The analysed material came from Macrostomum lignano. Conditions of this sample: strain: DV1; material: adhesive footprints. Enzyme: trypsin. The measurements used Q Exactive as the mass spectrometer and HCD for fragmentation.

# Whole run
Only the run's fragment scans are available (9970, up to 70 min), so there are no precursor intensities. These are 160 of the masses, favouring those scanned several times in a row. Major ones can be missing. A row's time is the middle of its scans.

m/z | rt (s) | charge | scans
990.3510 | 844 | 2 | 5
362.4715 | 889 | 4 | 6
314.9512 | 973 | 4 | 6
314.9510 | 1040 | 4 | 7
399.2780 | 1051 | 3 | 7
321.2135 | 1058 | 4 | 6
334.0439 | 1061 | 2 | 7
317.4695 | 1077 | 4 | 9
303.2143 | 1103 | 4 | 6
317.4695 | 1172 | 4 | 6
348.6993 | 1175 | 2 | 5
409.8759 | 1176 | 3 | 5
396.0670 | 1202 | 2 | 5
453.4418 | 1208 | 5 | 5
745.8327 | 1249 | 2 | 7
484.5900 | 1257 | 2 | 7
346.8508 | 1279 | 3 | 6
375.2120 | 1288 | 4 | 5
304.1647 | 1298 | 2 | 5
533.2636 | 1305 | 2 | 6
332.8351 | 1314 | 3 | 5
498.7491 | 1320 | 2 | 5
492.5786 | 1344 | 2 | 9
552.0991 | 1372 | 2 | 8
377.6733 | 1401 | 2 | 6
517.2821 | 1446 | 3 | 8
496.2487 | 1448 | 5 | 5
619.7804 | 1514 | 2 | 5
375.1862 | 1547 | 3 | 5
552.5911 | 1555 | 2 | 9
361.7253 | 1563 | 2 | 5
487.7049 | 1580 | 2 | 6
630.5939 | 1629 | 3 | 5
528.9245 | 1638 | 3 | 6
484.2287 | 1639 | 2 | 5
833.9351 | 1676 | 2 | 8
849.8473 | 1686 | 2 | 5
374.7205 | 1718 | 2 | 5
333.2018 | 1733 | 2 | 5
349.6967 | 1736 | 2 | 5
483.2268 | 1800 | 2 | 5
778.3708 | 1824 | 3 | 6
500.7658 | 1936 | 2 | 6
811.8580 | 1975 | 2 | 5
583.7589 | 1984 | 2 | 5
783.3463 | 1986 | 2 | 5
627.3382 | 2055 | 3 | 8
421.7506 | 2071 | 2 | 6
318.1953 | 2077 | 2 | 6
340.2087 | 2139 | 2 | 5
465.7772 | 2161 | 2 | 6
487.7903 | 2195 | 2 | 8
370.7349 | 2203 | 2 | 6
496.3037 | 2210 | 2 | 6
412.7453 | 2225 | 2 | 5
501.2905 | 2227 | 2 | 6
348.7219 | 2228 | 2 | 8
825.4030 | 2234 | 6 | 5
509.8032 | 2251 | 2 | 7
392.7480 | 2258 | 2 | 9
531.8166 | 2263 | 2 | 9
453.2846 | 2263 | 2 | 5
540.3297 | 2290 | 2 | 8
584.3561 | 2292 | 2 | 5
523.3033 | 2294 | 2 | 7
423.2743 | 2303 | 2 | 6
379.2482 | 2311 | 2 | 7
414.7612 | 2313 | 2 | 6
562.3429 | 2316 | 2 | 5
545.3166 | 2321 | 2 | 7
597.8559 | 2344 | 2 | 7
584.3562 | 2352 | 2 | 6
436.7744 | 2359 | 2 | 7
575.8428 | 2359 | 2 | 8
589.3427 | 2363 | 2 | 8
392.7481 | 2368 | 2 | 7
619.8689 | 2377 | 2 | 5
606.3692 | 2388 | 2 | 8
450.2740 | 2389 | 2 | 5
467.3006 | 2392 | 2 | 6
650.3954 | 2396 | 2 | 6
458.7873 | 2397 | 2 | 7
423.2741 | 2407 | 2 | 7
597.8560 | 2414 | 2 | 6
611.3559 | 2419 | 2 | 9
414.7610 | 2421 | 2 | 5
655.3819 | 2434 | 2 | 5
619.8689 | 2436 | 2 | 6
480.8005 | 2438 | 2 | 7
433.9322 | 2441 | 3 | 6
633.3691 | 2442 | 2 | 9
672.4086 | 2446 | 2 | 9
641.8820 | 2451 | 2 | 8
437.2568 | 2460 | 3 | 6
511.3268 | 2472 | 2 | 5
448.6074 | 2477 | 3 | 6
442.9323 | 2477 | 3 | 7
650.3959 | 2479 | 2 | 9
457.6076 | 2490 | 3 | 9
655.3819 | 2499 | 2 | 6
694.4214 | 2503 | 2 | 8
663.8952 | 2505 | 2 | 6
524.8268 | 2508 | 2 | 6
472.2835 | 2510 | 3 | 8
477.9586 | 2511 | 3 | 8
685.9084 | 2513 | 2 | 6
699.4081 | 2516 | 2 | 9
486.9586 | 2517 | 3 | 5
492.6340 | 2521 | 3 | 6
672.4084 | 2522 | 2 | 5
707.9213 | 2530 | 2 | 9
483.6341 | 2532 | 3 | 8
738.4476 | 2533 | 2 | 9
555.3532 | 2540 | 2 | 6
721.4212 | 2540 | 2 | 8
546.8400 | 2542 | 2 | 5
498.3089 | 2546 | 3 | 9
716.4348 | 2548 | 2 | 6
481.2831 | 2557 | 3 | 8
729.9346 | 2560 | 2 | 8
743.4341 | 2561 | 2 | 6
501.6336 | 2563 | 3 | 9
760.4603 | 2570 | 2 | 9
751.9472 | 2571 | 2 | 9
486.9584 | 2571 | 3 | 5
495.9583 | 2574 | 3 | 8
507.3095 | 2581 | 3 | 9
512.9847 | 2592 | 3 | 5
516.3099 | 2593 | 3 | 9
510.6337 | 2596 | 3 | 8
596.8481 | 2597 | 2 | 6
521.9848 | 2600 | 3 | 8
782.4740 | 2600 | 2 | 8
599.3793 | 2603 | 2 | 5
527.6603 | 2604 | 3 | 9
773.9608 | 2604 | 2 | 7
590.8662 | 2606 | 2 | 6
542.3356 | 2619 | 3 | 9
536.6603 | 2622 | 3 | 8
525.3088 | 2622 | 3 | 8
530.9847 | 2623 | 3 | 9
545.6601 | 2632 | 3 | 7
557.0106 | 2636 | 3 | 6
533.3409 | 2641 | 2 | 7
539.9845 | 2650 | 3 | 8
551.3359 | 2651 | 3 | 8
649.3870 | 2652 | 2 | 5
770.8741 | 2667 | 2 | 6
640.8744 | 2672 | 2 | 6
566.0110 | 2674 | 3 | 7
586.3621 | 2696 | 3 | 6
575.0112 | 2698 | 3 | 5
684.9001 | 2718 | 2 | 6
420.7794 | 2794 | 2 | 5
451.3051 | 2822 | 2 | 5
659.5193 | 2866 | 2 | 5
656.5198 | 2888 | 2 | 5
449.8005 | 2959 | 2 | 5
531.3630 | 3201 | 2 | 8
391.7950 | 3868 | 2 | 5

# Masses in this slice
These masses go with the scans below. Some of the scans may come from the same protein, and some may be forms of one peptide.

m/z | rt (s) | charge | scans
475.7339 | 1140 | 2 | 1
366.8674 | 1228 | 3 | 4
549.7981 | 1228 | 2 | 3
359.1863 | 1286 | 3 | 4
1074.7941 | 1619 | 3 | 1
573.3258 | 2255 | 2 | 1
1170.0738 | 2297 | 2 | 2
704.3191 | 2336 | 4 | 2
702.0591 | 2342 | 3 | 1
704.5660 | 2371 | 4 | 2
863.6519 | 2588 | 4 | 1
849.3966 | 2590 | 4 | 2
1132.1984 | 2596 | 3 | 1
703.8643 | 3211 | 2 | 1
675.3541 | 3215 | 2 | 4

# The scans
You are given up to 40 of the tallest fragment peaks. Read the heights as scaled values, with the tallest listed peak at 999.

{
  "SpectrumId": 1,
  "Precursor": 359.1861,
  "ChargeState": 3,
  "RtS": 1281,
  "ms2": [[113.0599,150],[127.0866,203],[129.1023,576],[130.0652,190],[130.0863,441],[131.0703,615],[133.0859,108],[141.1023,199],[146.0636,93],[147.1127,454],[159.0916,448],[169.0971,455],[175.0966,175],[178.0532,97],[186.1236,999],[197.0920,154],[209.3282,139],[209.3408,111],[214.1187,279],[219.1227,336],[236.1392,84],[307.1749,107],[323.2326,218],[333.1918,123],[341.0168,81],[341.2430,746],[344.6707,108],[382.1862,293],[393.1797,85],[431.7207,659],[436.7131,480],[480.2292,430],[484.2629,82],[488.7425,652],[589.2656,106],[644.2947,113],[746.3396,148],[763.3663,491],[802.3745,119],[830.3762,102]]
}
Best match: VNVNRC[Carbamidomethyl]WK, 99%
From: WSC domain-containing protein (BOX15_Mlig032065g1, A0A267G580)
Peak identities:
129.1023 → y1-H2O
130.0863 → y1-NH3
147.1127 → y1
159.0916 → W immonium
186.1236 → a2
197.0920 → b2-NH3
214.1187 → b2
333.1918 → y2
382.1862 → y5++
431.7207 → y6++
480.2292 → y7-NH3++
484.2629 → internal NVNR
488.7425 → y7++
746.3396 → y5-NH3
763.3663 → y5

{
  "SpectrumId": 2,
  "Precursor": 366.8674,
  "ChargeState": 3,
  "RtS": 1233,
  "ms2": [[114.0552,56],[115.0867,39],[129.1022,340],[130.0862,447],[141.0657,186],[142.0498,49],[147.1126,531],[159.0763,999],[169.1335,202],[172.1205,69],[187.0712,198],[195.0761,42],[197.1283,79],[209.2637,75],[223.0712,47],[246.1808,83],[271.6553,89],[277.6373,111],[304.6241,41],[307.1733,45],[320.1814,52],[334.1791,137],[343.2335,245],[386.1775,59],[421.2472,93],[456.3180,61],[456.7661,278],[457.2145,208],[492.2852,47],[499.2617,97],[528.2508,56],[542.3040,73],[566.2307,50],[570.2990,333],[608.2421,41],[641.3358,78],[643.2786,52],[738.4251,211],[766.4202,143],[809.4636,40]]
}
Best match: DAANRDLPVK, 99%
From: WSC domain-containing protein (BOX15_Mlig032065g1, A0A267G580)
Peak identities:
129.1022 → y1-H2O
130.0862 → y1-NH3
147.1126 → y1
159.0763 → a2
169.1335 → internal PV-CO
172.1205 → y3++
187.0712 → b2
197.1283 → internal PV
246.1808 → y2
343.2335 → y3
386.1775 → internal NRD
421.2472 → y7++
456.3180 → y4
456.7661 → y8++
457.2145 → internal ANRD
492.2852 → y9++
499.2617 → internal NRDL
528.2508 → b5
643.2786 → b6

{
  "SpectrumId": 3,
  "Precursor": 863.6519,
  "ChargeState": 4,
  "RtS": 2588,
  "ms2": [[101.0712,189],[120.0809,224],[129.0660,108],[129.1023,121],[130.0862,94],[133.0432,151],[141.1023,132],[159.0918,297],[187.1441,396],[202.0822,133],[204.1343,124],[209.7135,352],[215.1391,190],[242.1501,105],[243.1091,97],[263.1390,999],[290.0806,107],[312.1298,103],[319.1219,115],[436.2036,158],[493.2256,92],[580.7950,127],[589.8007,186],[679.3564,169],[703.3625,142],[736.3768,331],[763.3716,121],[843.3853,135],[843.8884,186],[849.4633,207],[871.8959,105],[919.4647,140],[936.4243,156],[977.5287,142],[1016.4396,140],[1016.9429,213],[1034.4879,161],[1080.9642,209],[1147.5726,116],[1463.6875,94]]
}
Best match: none found

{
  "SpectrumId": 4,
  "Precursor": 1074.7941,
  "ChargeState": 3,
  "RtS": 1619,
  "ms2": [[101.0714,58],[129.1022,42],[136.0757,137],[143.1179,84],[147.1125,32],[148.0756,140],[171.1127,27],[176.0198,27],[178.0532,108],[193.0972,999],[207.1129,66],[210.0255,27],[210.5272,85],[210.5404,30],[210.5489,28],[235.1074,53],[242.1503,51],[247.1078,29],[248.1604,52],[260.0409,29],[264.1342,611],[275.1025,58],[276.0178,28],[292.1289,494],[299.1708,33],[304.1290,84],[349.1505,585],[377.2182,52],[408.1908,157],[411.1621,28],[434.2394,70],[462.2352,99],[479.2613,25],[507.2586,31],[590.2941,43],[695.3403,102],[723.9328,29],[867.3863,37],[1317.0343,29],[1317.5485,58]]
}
Best match: [Carbamidomethyl]-YAGLQGGNAC[Carbamidomethyl]YC[Carbamidomethyl]GDSYGRYGKGDSTVC[Carbamidomethyl]TK, 40%
From: WSC domain-containing protein (BOX15_Mlig032065g1, A0A267G580), if the peptide is right
Peak identities:
101.0714 → Q immonium
129.1022 → y1-H2O
136.0757 → Y immonium
143.1179 → internal GL-CO
147.1125 → y1
171.1127 → internal GL
193.0972 → a1
242.1503 → internal LQ
248.1604 → y2
264.1342 → a2
292.1289 → b2
299.1708 → internal GLQ
349.1505 → b3
408.1908 → y3
434.2394 → a4
462.2352 → b4
507.2586 → y4
590.2941 → b5
695.3403 → y6
867.3863 → y8
1317.0343 → y24++

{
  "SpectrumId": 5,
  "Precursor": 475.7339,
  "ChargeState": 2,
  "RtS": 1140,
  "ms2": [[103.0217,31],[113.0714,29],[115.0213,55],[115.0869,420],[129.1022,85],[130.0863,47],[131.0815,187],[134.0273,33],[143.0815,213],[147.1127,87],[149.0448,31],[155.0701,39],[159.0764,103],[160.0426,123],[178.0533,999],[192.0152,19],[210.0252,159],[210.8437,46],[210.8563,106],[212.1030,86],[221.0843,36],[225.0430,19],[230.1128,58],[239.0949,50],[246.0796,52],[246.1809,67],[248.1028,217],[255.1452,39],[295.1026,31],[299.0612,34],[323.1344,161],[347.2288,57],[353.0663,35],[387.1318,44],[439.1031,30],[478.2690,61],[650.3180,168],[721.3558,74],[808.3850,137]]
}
Best match: AASAGDMTVK, 99%
From: WSC domain-containing protein (BOX15_Mlig032065g1, A0A267G580)
Peak identities:
115.0869 → a2
129.1022 → y1-H2O
130.0863 → y1-NH3
143.0815 → b2
147.1127 → y1
212.1030 → b3-H2O
230.1128 → b3
246.1809 → y2
347.2288 → y3
478.2690 → y4
650.3180 → y6
721.3558 → y7
808.3850 → y8

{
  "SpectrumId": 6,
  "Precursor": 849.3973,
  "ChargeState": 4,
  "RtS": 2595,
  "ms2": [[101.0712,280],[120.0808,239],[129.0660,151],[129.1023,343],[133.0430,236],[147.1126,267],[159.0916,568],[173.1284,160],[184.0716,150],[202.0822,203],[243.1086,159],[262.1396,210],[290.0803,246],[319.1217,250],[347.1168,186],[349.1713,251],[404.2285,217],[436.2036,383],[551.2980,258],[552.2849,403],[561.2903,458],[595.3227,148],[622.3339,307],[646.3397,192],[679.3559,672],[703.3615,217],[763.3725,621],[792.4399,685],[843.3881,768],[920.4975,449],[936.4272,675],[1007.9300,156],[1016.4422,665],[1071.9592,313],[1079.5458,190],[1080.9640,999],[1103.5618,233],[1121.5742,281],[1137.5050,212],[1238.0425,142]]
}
Best match: KGFAFAGLQNSIEC[Carbamidomethyl]WC[Carbamidomethyl]GNQFGRYGPLSSDK, 99%
From: WSC domain-containing protein (BOX15_Mlig032065g1, A0A267G580)
Peak identities:
101.0712 → Q immonium
120.0808 → F immonium
129.0660 → internal AG
129.1023 → y1-H2O
133.0430 → C(cam) immonium
147.1126 → y1
159.0916 → W immonium
184.0716 → internal NS-H2O
202.0822 → internal NS
243.1086 → internal QN
262.1396 → y2
290.0803 → internal EC[Carbamidomethyl]
319.1217 → internal C[Carbamidomethyl]W-CO
347.1168 → internal C[Carbamidomethyl]W
349.1713 → y3
404.2285 → b4
436.2036 → y4
551.2980 → b5
552.2849 → b11-H2O++
561.2903 → b11++
622.3339 → b6
646.3397 → y6
679.3559 → b7
703.3615 → y7
763.3725 → y14++
792.4399 → b8
843.3881 → y15++
920.4975 → b9
936.4272 → y16++
1007.9300 → y17-NH3++
1016.4422 → y17++
1071.9592 → y18-H2O++
1079.5458 → y10
1080.9640 → y18++
1103.5618 → b11-H2O
1121.5742 → b11
1137.5050 → y19++
1238.0425 → y21++

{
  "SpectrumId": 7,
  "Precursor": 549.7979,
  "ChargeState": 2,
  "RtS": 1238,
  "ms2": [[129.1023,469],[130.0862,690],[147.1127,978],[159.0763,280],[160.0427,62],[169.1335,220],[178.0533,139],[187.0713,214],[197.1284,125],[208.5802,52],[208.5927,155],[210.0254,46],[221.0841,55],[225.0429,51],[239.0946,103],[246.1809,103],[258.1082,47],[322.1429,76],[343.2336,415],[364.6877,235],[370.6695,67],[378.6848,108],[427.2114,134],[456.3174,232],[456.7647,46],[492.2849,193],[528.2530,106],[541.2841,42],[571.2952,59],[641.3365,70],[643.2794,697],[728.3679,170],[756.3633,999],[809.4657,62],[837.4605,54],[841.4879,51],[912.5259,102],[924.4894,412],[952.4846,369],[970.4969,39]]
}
Same neutral mass as scan 2, at another charge and at about the same time. Shared peaks include that scan's b5, b6, y1, y2, y3, y4, y8++ and y9++.
Best match: DAANRDLPVK, 99%
From: WSC domain-containing protein (BOX15_Mlig032065g1, A0A267G580)
Peak identities:
129.1023 → y1-H2O
130.0862 → y1-NH3
147.1127 → y1
159.0763 → a2
169.1335 → internal PV-CO
187.0713 → b2
197.1284 → internal PV
246.1809 → y2
258.1082 → b3
322.1429 → b6++
343.2336 → y3
378.6848 → b7++
427.2114 → b8++
456.3174 → y4
456.7647 → y8++
492.2849 → y9++
528.2530 → b5
541.2841 → precursor-NH3++
643.2794 → b6
728.3679 → a7
756.3633 → b7
841.4879 → y7
912.5259 → y8
924.4894 → a9
952.4846 → b9

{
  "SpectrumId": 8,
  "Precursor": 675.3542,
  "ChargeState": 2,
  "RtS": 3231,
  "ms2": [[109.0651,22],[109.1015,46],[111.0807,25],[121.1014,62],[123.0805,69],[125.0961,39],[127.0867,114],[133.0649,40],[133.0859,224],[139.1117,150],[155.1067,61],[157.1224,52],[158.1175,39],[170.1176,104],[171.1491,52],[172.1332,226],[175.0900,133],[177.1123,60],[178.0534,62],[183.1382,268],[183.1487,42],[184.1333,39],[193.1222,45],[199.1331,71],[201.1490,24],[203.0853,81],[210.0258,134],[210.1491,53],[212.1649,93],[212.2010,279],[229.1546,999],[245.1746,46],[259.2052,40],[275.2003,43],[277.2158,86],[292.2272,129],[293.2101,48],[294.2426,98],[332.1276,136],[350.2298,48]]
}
Best match: AMEVFDLLTTPI, 90%
From: a variant or close relative of WSC domain-containing protein (BOX15_Mlig011934g1, A0A267DYE1)
Peak identities:
175.0900 → a2
203.0853 → b2
229.1546 → y2
332.1276 → b3

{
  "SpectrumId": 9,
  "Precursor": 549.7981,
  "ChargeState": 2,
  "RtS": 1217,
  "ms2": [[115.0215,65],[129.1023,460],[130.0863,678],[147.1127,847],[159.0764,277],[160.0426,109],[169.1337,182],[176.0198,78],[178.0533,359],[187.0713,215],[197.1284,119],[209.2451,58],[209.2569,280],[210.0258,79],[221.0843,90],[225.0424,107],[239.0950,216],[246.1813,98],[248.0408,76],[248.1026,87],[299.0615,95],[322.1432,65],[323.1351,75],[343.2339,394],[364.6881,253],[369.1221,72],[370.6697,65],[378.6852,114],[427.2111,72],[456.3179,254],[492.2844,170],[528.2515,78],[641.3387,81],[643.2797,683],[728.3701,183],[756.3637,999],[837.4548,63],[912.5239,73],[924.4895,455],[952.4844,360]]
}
Same precursor as scan 7 and at about the same time. The peaks in common include that scan's b8++, b9, y1, y2, y3, y4, y8 and y9++.
Best match: DAANRDLPVK, 99%
From: WSC domain-containing protein (BOX15_Mlig032065g1, A0A267G580)
Peak identities:
129.1023 → y1-H2O
130.0863 → y1-NH3
147.1127 → y1
159.0764 → a2
169.1337 → internal PV-CO
187.0713 → b2
197.1284 → internal PV
246.1813 → y2
322.1432 → b6++
343.2339 → y3
378.6852 → b7++
427.2111 → b8++
456.3179 → y4
492.2844 → y9++
528.2515 → b5
643.2797 → b6
728.3701 → a7
756.3637 → b7
912.5239 → y8
924.4895 → a9
952.4844 → b9

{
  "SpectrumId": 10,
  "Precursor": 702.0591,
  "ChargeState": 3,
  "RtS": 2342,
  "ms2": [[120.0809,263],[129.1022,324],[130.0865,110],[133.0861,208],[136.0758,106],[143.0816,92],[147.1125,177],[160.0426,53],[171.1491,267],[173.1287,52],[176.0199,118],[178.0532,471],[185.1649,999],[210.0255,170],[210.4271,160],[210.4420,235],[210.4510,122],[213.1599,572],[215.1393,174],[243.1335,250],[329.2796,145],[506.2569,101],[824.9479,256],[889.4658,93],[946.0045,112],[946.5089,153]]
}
Best match: LVLESSTSAIIVRLDSGTNK with an M+1 precursor, 90%
From: VWFD domain-containing protein (A0A1I8IQE6)
Peak identities:
129.1022 → y1-H2O
130.0865 → y1-NH3
147.1125 → y1
185.1649 → a2
213.1599 → b2
215.1393 → internal LE-CO
243.1335 → internal LE
506.2569 → y5
824.9479 → y16++
889.4658 → y17++
946.0045 → y18++
946.5089 → y18++ isotope

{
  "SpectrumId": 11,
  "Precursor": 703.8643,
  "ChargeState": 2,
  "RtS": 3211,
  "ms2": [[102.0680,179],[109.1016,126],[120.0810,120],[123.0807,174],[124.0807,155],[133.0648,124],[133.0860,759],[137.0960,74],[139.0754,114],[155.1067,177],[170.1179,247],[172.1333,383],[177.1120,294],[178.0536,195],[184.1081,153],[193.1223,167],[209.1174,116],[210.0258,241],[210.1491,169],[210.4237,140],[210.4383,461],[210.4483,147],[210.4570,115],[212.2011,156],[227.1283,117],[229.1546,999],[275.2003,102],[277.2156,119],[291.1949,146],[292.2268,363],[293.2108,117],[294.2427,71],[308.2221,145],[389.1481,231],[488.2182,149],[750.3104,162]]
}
Best match: [Carbamidomethyl]-AMEVFDLLTTPI, 35%
From: a variant or close relative of WSC domain-containing protein (BOX15_Mlig011934g1, A0A267DYE1), if the peptide is right
Peak identities:
120.0810 → F immonium
229.1546 → y2
389.1481 → b3
488.2182 → b4
750.3104 → b6

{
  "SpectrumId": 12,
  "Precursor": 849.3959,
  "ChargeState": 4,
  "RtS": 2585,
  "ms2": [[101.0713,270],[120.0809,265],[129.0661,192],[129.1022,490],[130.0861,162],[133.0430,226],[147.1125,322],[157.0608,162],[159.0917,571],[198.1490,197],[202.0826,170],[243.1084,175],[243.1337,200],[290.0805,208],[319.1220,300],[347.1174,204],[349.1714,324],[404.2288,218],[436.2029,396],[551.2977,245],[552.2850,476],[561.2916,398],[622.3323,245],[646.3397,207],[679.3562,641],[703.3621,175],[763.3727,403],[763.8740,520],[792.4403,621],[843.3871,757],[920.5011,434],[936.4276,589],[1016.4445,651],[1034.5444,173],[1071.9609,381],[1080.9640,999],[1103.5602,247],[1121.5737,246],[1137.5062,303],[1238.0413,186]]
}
Same precursor as scan 6 and at about the same time. Recurring here: scan 6's y7, y14++, y15++, y16++, y17++, y18++, y19++ and y21++.
Best match: KGFAFAGLQNSIEC[Carbamidomethyl]WC[Carbamidomethyl]GNQFGRYGPLSSDK, 99%
From: WSC domain-containing protein (BOX15_Mlig032065g1, A0A267G580)
Peak identities:
101.0713 → Q immonium
120.0809 → F immonium
129.0661 → internal AG
129.1022 → y1-H2O
130.0861 → y1-NH3
133.0430 → C(cam) immonium
147.1125 → y1
159.0917 → W immonium
202.0826 → internal NS
243.1084 → internal QN
243.1337 → internal IE
290.0805 → internal EC[Carbamidomethyl]
319.1220 → internal C[Carbamidomethyl]W-CO
347.1174 → internal C[Carbamidomethyl]W
349.1714 → y3
404.2288 → b4
436.2029 → y4
551.2977 → b5
552.2850 → b11-H2O++
561.2916 → b11++
622.3323 → b6
646.3397 → y6
679.3562 → b7
703.3621 → y7
763.3727 → y14++
763.8740 → y14++ isotope
792.4403 → b8
843.3871 → y15++
920.5011 → b9
936.4276 → y16++
1016.4445 → y17++
1034.5444 → b10
1071.9609 → y18-H2O++
1080.9640 → y18++
1103.5602 → b11-H2O
1121.5737 → b11
1137.5062 → y19++
1238.0413 → y21++

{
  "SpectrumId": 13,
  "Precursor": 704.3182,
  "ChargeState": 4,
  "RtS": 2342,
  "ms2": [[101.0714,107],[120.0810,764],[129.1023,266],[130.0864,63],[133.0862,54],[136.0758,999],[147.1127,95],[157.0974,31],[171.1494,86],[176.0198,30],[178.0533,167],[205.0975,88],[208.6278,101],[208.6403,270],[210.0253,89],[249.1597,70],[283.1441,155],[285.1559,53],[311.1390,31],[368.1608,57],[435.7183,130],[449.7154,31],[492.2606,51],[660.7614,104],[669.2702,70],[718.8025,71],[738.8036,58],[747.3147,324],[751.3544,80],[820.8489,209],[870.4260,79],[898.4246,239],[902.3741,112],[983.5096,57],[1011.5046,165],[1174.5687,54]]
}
Best match: TC[Carbamidomethyl]RLYGFLYFGVQNGDEC[Carbamidomethyl]RC[Carbamidomethyl]GNK, 90%
From: WSC domain-containing protein (BOX15_Mlig032065g1, A0A267G580)
Peak identities:
101.0714 → Q immonium
120.0810 → F immonium
129.1023 → y1-H2O
130.0864 → y1-NH3
136.0758 → Y immonium
147.1127 → y1
157.0974 → internal GV
205.0975 → internal GF
283.1441 → internal YF-CO
285.1559 → internal GVQ
311.1390 → internal YF
368.1608 → internal YGF
449.7154 → b7++
660.7614 → y11-NH3++
669.2702 → y11++
718.8025 → y12++
738.8036 → y13-NH3++
747.3147 → y13++
751.3544 → b6
820.8489 → y14++
870.4260 → a7
898.4246 → b7
902.3741 → y15++
983.5096 → a8
1011.5046 → b8
1174.5687 → b9

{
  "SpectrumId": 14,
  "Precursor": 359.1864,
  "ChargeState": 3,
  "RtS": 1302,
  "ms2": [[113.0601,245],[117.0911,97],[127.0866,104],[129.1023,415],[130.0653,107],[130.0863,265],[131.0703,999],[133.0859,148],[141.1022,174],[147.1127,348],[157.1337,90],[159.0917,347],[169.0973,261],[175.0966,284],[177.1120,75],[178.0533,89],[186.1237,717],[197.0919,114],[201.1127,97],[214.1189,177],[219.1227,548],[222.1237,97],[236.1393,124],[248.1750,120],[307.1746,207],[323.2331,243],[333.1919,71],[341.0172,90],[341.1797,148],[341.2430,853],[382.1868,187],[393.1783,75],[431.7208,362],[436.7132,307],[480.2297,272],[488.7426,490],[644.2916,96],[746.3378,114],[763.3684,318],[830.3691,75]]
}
The same precursor as scan 1 and at about the same time. The peaks in common include that scan's b2, y1, y2, y5, y5++, y6++ and y7++.
Best match: VNVNRC[Carbamidomethyl]WK, 99%
From: WSC domain-containing protein (BOX15_Mlig032065g1, A0A267G580)
Peak identities:
129.1023 → y1-H2O
130.0863 → y1-NH3
147.1127 → y1
159.0917 → W immonium
186.1237 → a2
197.0919 → b2-NH3
214.1189 → b2
333.1919 → y2
382.1868 → y5++
431.7208 → y6++
480.2297 → y7-NH3++
488.7426 → y7++
746.3378 → y5-NH3
763.3684 → y5

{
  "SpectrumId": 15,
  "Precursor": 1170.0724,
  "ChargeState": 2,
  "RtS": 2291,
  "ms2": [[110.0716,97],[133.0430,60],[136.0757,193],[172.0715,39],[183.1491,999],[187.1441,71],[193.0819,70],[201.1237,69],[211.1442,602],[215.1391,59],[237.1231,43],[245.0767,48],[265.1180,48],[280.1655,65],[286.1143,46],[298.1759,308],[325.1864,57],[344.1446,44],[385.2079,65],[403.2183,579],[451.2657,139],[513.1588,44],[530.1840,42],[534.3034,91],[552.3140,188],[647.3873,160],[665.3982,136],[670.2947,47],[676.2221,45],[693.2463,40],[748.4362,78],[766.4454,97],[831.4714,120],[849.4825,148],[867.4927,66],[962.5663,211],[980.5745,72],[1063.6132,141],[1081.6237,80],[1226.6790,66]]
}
Best match: TIVHTITTITYYDENGNPISS, 99%
From: WSC domain-containing protein (BOX15_Mlig032065g1, A0A267G580)
Peak identities:
110.0716 → H immonium
136.0757 → Y immonium
172.0715 → internal NG
183.1491 → internal PI-CO
187.1441 → a2
193.0819 → y2
201.1237 → internal IS
211.1442 → internal PI
215.1391 → b2
237.1231 → internal TY-CO
245.0767 → internal DE
265.1180 → internal TY
280.1655 → internal PIS-H2O
286.1143 → internal NGN
298.1759 → internal PIS
325.1864 → internal NPI
385.2079 → y4-H2O
403.2183 → y4
451.2657 → b4
534.3034 → b5-H2O
552.3140 → b5
647.3873 → b6-H2O
665.3982 → b6
748.4362 → b7-H2O
766.4454 → b7
849.4825 → b8-H2O
867.4927 → b8
962.5663 → b9-H2O
980.5745 → b9
1063.6132 → b10-H2O
1081.6237 → b10
1226.6790 → b11-H2O

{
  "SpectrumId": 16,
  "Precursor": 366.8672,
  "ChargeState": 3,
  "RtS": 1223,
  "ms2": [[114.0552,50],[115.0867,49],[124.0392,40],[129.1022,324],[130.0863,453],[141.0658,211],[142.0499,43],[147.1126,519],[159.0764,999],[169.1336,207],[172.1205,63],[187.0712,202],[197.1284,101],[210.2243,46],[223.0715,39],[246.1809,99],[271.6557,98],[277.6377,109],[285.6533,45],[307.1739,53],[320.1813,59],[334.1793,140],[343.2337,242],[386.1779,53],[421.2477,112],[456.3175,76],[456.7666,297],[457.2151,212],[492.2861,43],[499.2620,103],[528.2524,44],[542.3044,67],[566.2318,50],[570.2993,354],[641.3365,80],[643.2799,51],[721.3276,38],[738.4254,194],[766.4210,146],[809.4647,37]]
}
The same precursor as scan 2 and at about the same time. Shared peaks include scan 2's y1, y2, y3, y3++, y4, y7++, y8++ and y9++.
Best match: DAANRDLPVK, 99%
From: WSC domain-containing protein (BOX15_Mlig032065g1, A0A267G580)
Peak identities:
129.1022 → y1-H2O
130.0863 → y1-NH3
147.1126 → y1
159.0764 → a2
169.1336 → internal PV-CO
172.1205 → y3++
187.0712 → b2
197.1284 → internal PV
246.1809 → y2
343.2337 → y3
386.1779 → internal NRD
421.2477 → y7++
456.3175 → y4
456.7666 → y8++
457.2151 → internal ANRD
492.2861 → y9++
499.2620 → internal NRDL
528.2524 → b5
643.2799 → b6

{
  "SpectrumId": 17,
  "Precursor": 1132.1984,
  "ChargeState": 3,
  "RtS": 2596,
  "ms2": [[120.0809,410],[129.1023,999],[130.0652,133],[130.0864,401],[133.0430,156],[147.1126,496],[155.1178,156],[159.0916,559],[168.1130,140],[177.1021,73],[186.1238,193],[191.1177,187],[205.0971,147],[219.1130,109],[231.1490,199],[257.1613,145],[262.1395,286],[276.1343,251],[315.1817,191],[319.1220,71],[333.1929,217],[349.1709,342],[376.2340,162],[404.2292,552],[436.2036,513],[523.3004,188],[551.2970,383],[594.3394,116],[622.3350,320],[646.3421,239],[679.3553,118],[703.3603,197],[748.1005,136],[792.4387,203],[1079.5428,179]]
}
The same neutral mass as scan 6, in a different charge state and at about the same time. Recurring here: that scan's b8, y1, y2, y3, y4, y6, y7 and y10.
Best match: KGFAFAGLQNSIEC[Carbamidomethyl]WC[Carbamidomethyl]GNQFGRYGPLSSDK, 90%
From: WSC domain-containing protein (BOX15_Mlig032065g1, A0A267G580)
Peak identities:
120.0809 → F immonium
129.1023 → y1-H2O
130.0864 → y1-NH3
133.0430 → C(cam) immonium
147.1126 → y1
159.0916 → W immonium
168.1130 → b2-H2O
177.1021 → internal GF-CO
186.1238 → b2
191.1177 → internal FA-CO
205.0971 → internal GF
219.1130 → internal FA
262.1395 → y2
276.1343 → internal QF
315.1817 → b3-H2O
333.1929 → b3
349.1709 → y3
376.2340 → a4
404.2292 → b4
436.2036 → y4
523.3004 → a5
551.2970 → b5
594.3394 → a6
622.3350 → b6
646.3421 → y6
679.3553 → b7
703.3603 → y7
792.4387 → b8
1079.5428 → y10

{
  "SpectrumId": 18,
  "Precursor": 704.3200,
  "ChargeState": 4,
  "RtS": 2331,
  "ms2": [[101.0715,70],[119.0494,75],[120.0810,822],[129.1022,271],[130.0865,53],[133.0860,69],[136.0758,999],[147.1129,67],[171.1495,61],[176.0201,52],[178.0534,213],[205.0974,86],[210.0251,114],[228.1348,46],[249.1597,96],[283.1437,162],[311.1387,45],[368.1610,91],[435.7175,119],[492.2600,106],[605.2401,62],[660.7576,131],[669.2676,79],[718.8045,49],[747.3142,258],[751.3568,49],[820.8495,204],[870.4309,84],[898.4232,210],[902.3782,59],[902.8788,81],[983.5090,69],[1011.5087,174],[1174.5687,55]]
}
The same precursor as scan 13 and at about the same time. Recurring here: scan 13's b8, b9, y1, y11++, y12++, y13++, y14++ and y15++.
Best match: TC[Carbamidomethyl]RLYGFLYFGVQNGDEC[Carbamidomethyl]RC[Carbamidomethyl]GNK, 90%
From: WSC domain-containing protein (BOX15_Mlig032065g1, A0A267G580)
Peak identities:
101.0715 → Q immonium
120.0810 → F immonium
129.1022 → y1-H2O
130.0865 → y1-NH3
136.0758 → Y immonium
147.1129 → y1
205.0974 → internal GF
228.1348 → internal VQ
283.1437 → internal YF-CO
311.1387 → internal YF
368.1610 → internal YGF
605.2401 → y10++
660.7576 → y11-NH3++
669.2676 → y11++
718.8045 → y12++
747.3142 → y13++
751.3568 → b6
820.8495 → y14++
870.4309 → a7
898.4232 → b7
902.3782 → y15++
902.8788 → y15++ isotope
983.5090 → a8
1011.5087 → b8
1174.5687 → b9

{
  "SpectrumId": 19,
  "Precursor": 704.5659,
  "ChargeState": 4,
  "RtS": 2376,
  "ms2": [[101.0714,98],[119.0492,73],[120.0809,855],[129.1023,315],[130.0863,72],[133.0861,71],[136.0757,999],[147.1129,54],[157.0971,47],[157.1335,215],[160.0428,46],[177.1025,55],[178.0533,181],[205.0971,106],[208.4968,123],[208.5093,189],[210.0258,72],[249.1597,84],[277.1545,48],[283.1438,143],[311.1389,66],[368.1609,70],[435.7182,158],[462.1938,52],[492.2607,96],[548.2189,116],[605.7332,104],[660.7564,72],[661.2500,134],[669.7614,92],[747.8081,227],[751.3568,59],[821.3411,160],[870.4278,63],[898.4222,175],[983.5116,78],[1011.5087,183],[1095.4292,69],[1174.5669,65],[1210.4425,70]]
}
Against scan 18, the neutral mass is about 0.98 Da heavier. Recurring here: that scan's b6, b7, b8, b9 and y1. Shifted by that mass, divided by the ion's charge: that scan's y10++ to 605.7332, y11++ to 669.7614, y13++ to 747.8081, y14++ to 821.3411.
Best match: TC[Carbamidomethyl]RLYGFLYFGVQN[Deamidated]GDEC[Carbamidomethyl]RC[Carbamidomethyl]GNK, 90%
From: WSC domain-containing protein (BOX15_Mlig032065g1, A0A267G580)
Peak identities:
101.0714 → Q immonium
120.0809 → F immonium
129.1023 → y1-H2O
130.0863 → y1-NH3
136.0757 → Y immonium
147.1129 → y1
157.0971 → internal GV
177.1025 → internal GF-CO
205.0971 → internal GF
249.1597 → internal LY-CO
277.1545 → internal LY
283.1438 → internal YF-CO
311.1389 → internal YF
368.1609 → internal YGF
462.1938 → y7++
548.2189 → y9++
605.7332 → y10++
660.7564 → y11-H2O++
661.2500 → y11-NH3++
669.7614 → y11++
747.8081 → y13++
751.3568 → b6
821.3411 → y14++
870.4278 → a7
898.4222 → b7
983.5116 → a8
1011.5087 → b8
1095.4292 → y9
1174.5669 → b9

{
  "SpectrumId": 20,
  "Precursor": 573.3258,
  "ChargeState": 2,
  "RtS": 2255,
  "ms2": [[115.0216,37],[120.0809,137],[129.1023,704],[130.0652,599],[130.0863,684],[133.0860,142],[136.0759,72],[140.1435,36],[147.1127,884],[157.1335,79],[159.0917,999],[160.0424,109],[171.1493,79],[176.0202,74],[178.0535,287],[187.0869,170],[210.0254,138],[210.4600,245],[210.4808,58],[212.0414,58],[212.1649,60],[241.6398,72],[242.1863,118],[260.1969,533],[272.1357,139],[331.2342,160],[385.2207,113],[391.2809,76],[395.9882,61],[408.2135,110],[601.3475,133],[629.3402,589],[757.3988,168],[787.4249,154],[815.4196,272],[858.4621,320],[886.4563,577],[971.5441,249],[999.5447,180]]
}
Best match: RDLPFWALK, 98%
From: WSC domain-containing protein (BOX15_Mlig032065g1, A0A267G580)
Peak identities:
120.0809 → F immonium
129.1023 → y1-H2O
130.0863 → y1-NH3
147.1127 → y1
159.0917 → W immonium
241.6398 → b4++
242.1863 → y2-H2O
260.1969 → y2
272.1357 → b2
331.2342 → y3
385.2207 → b3
408.2135 → b6++
601.3475 → a5
629.3402 → b5
787.4249 → a6
815.4196 → b6
858.4621 → a7
886.4563 → b7
971.5441 → y8-H2O
999.5447 → b8

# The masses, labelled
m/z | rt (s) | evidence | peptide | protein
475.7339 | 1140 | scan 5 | AASAGDMTVK | WSC domain-containing protein (A0A267G580)
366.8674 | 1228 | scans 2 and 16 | DAANRDLPVK | WSC domain-containing protein (A0A267G580)
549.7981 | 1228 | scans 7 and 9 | DAANRDLPVK | WSC domain-containing protein (A0A267G580)
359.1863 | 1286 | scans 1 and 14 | VNVNRC[Carbamidomethyl]WK | WSC domain-containing protein (A0A267G580)
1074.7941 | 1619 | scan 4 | [Carbamidomethyl]-YAGLQGGNAC[Carbamidomethyl]YC[Carbamidomethyl]GDSYGRYGKGDSTVC[Carbamidomethyl]TK (only a guess) | WSC domain-containing protein (A0A267G580), if the peptide is right
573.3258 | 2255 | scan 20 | RDLPFWALK | WSC domain-containing protein (A0A267G580)
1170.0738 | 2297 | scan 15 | TIVHTITTITYYDENGNPISS | WSC domain-containing protein (A0A267G580)
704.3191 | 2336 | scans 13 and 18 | TC[Carbamidomethyl]RLYGFLYFGVQNGDEC[Carbamidomethyl]RC[Carbamidomethyl]GNK | WSC domain-containing protein (A0A267G580)
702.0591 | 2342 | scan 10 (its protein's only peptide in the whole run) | LVLESSTSAIIVRLDSGTNK with an M+1 precursor | VWFD domain-containing protein (A0A1I8IQE6) (rests on one peptide)
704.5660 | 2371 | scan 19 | TC[Carbamidomethyl]RLYGFLYFGVQN[Deamidated]GDEC[Carbamidomethyl]RC[Carbamidomethyl]GNK | WSC domain-containing protein (A0A267G580)
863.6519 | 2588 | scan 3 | unassigned | -
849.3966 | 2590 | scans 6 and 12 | KGFAFAGLQNSIEC[Carbamidomethyl]WC[Carbamidomethyl]GNQFGRYGPLSSDK | WSC domain-containing protein (A0A267G580)
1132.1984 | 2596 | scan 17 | KGFAFAGLQNSIEC[Carbamidomethyl]WC[Carbamidomethyl]GNQFGRYGPLSSDK | WSC domain-containing protein (A0A267G580)
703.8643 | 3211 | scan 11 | [Carbamidomethyl]-AMEVFDLLTTPI (only a guess) | a variant or close relative of WSC domain-containing protein (A0A267DYE1), if the peptide is right
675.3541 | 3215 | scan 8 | AMEVFDLLTTPI | a variant or close relative of WSC domain-containing protein (A0A267DYE1)

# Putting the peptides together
- Scans 1, 2, 5, 6, 7, 9, 12, 13, 14, 15, 16, 17, 18, 19 and 20: 7 peptides of WSC domain-containing protein (BOX15_Mlig032065g1, A0A267G580). These scans cover residues 1207-1215, 1219-1249, 1352-1371, 1380-1409 and 1449-1469 of its 1483 residues. Scan 4 may belong here too.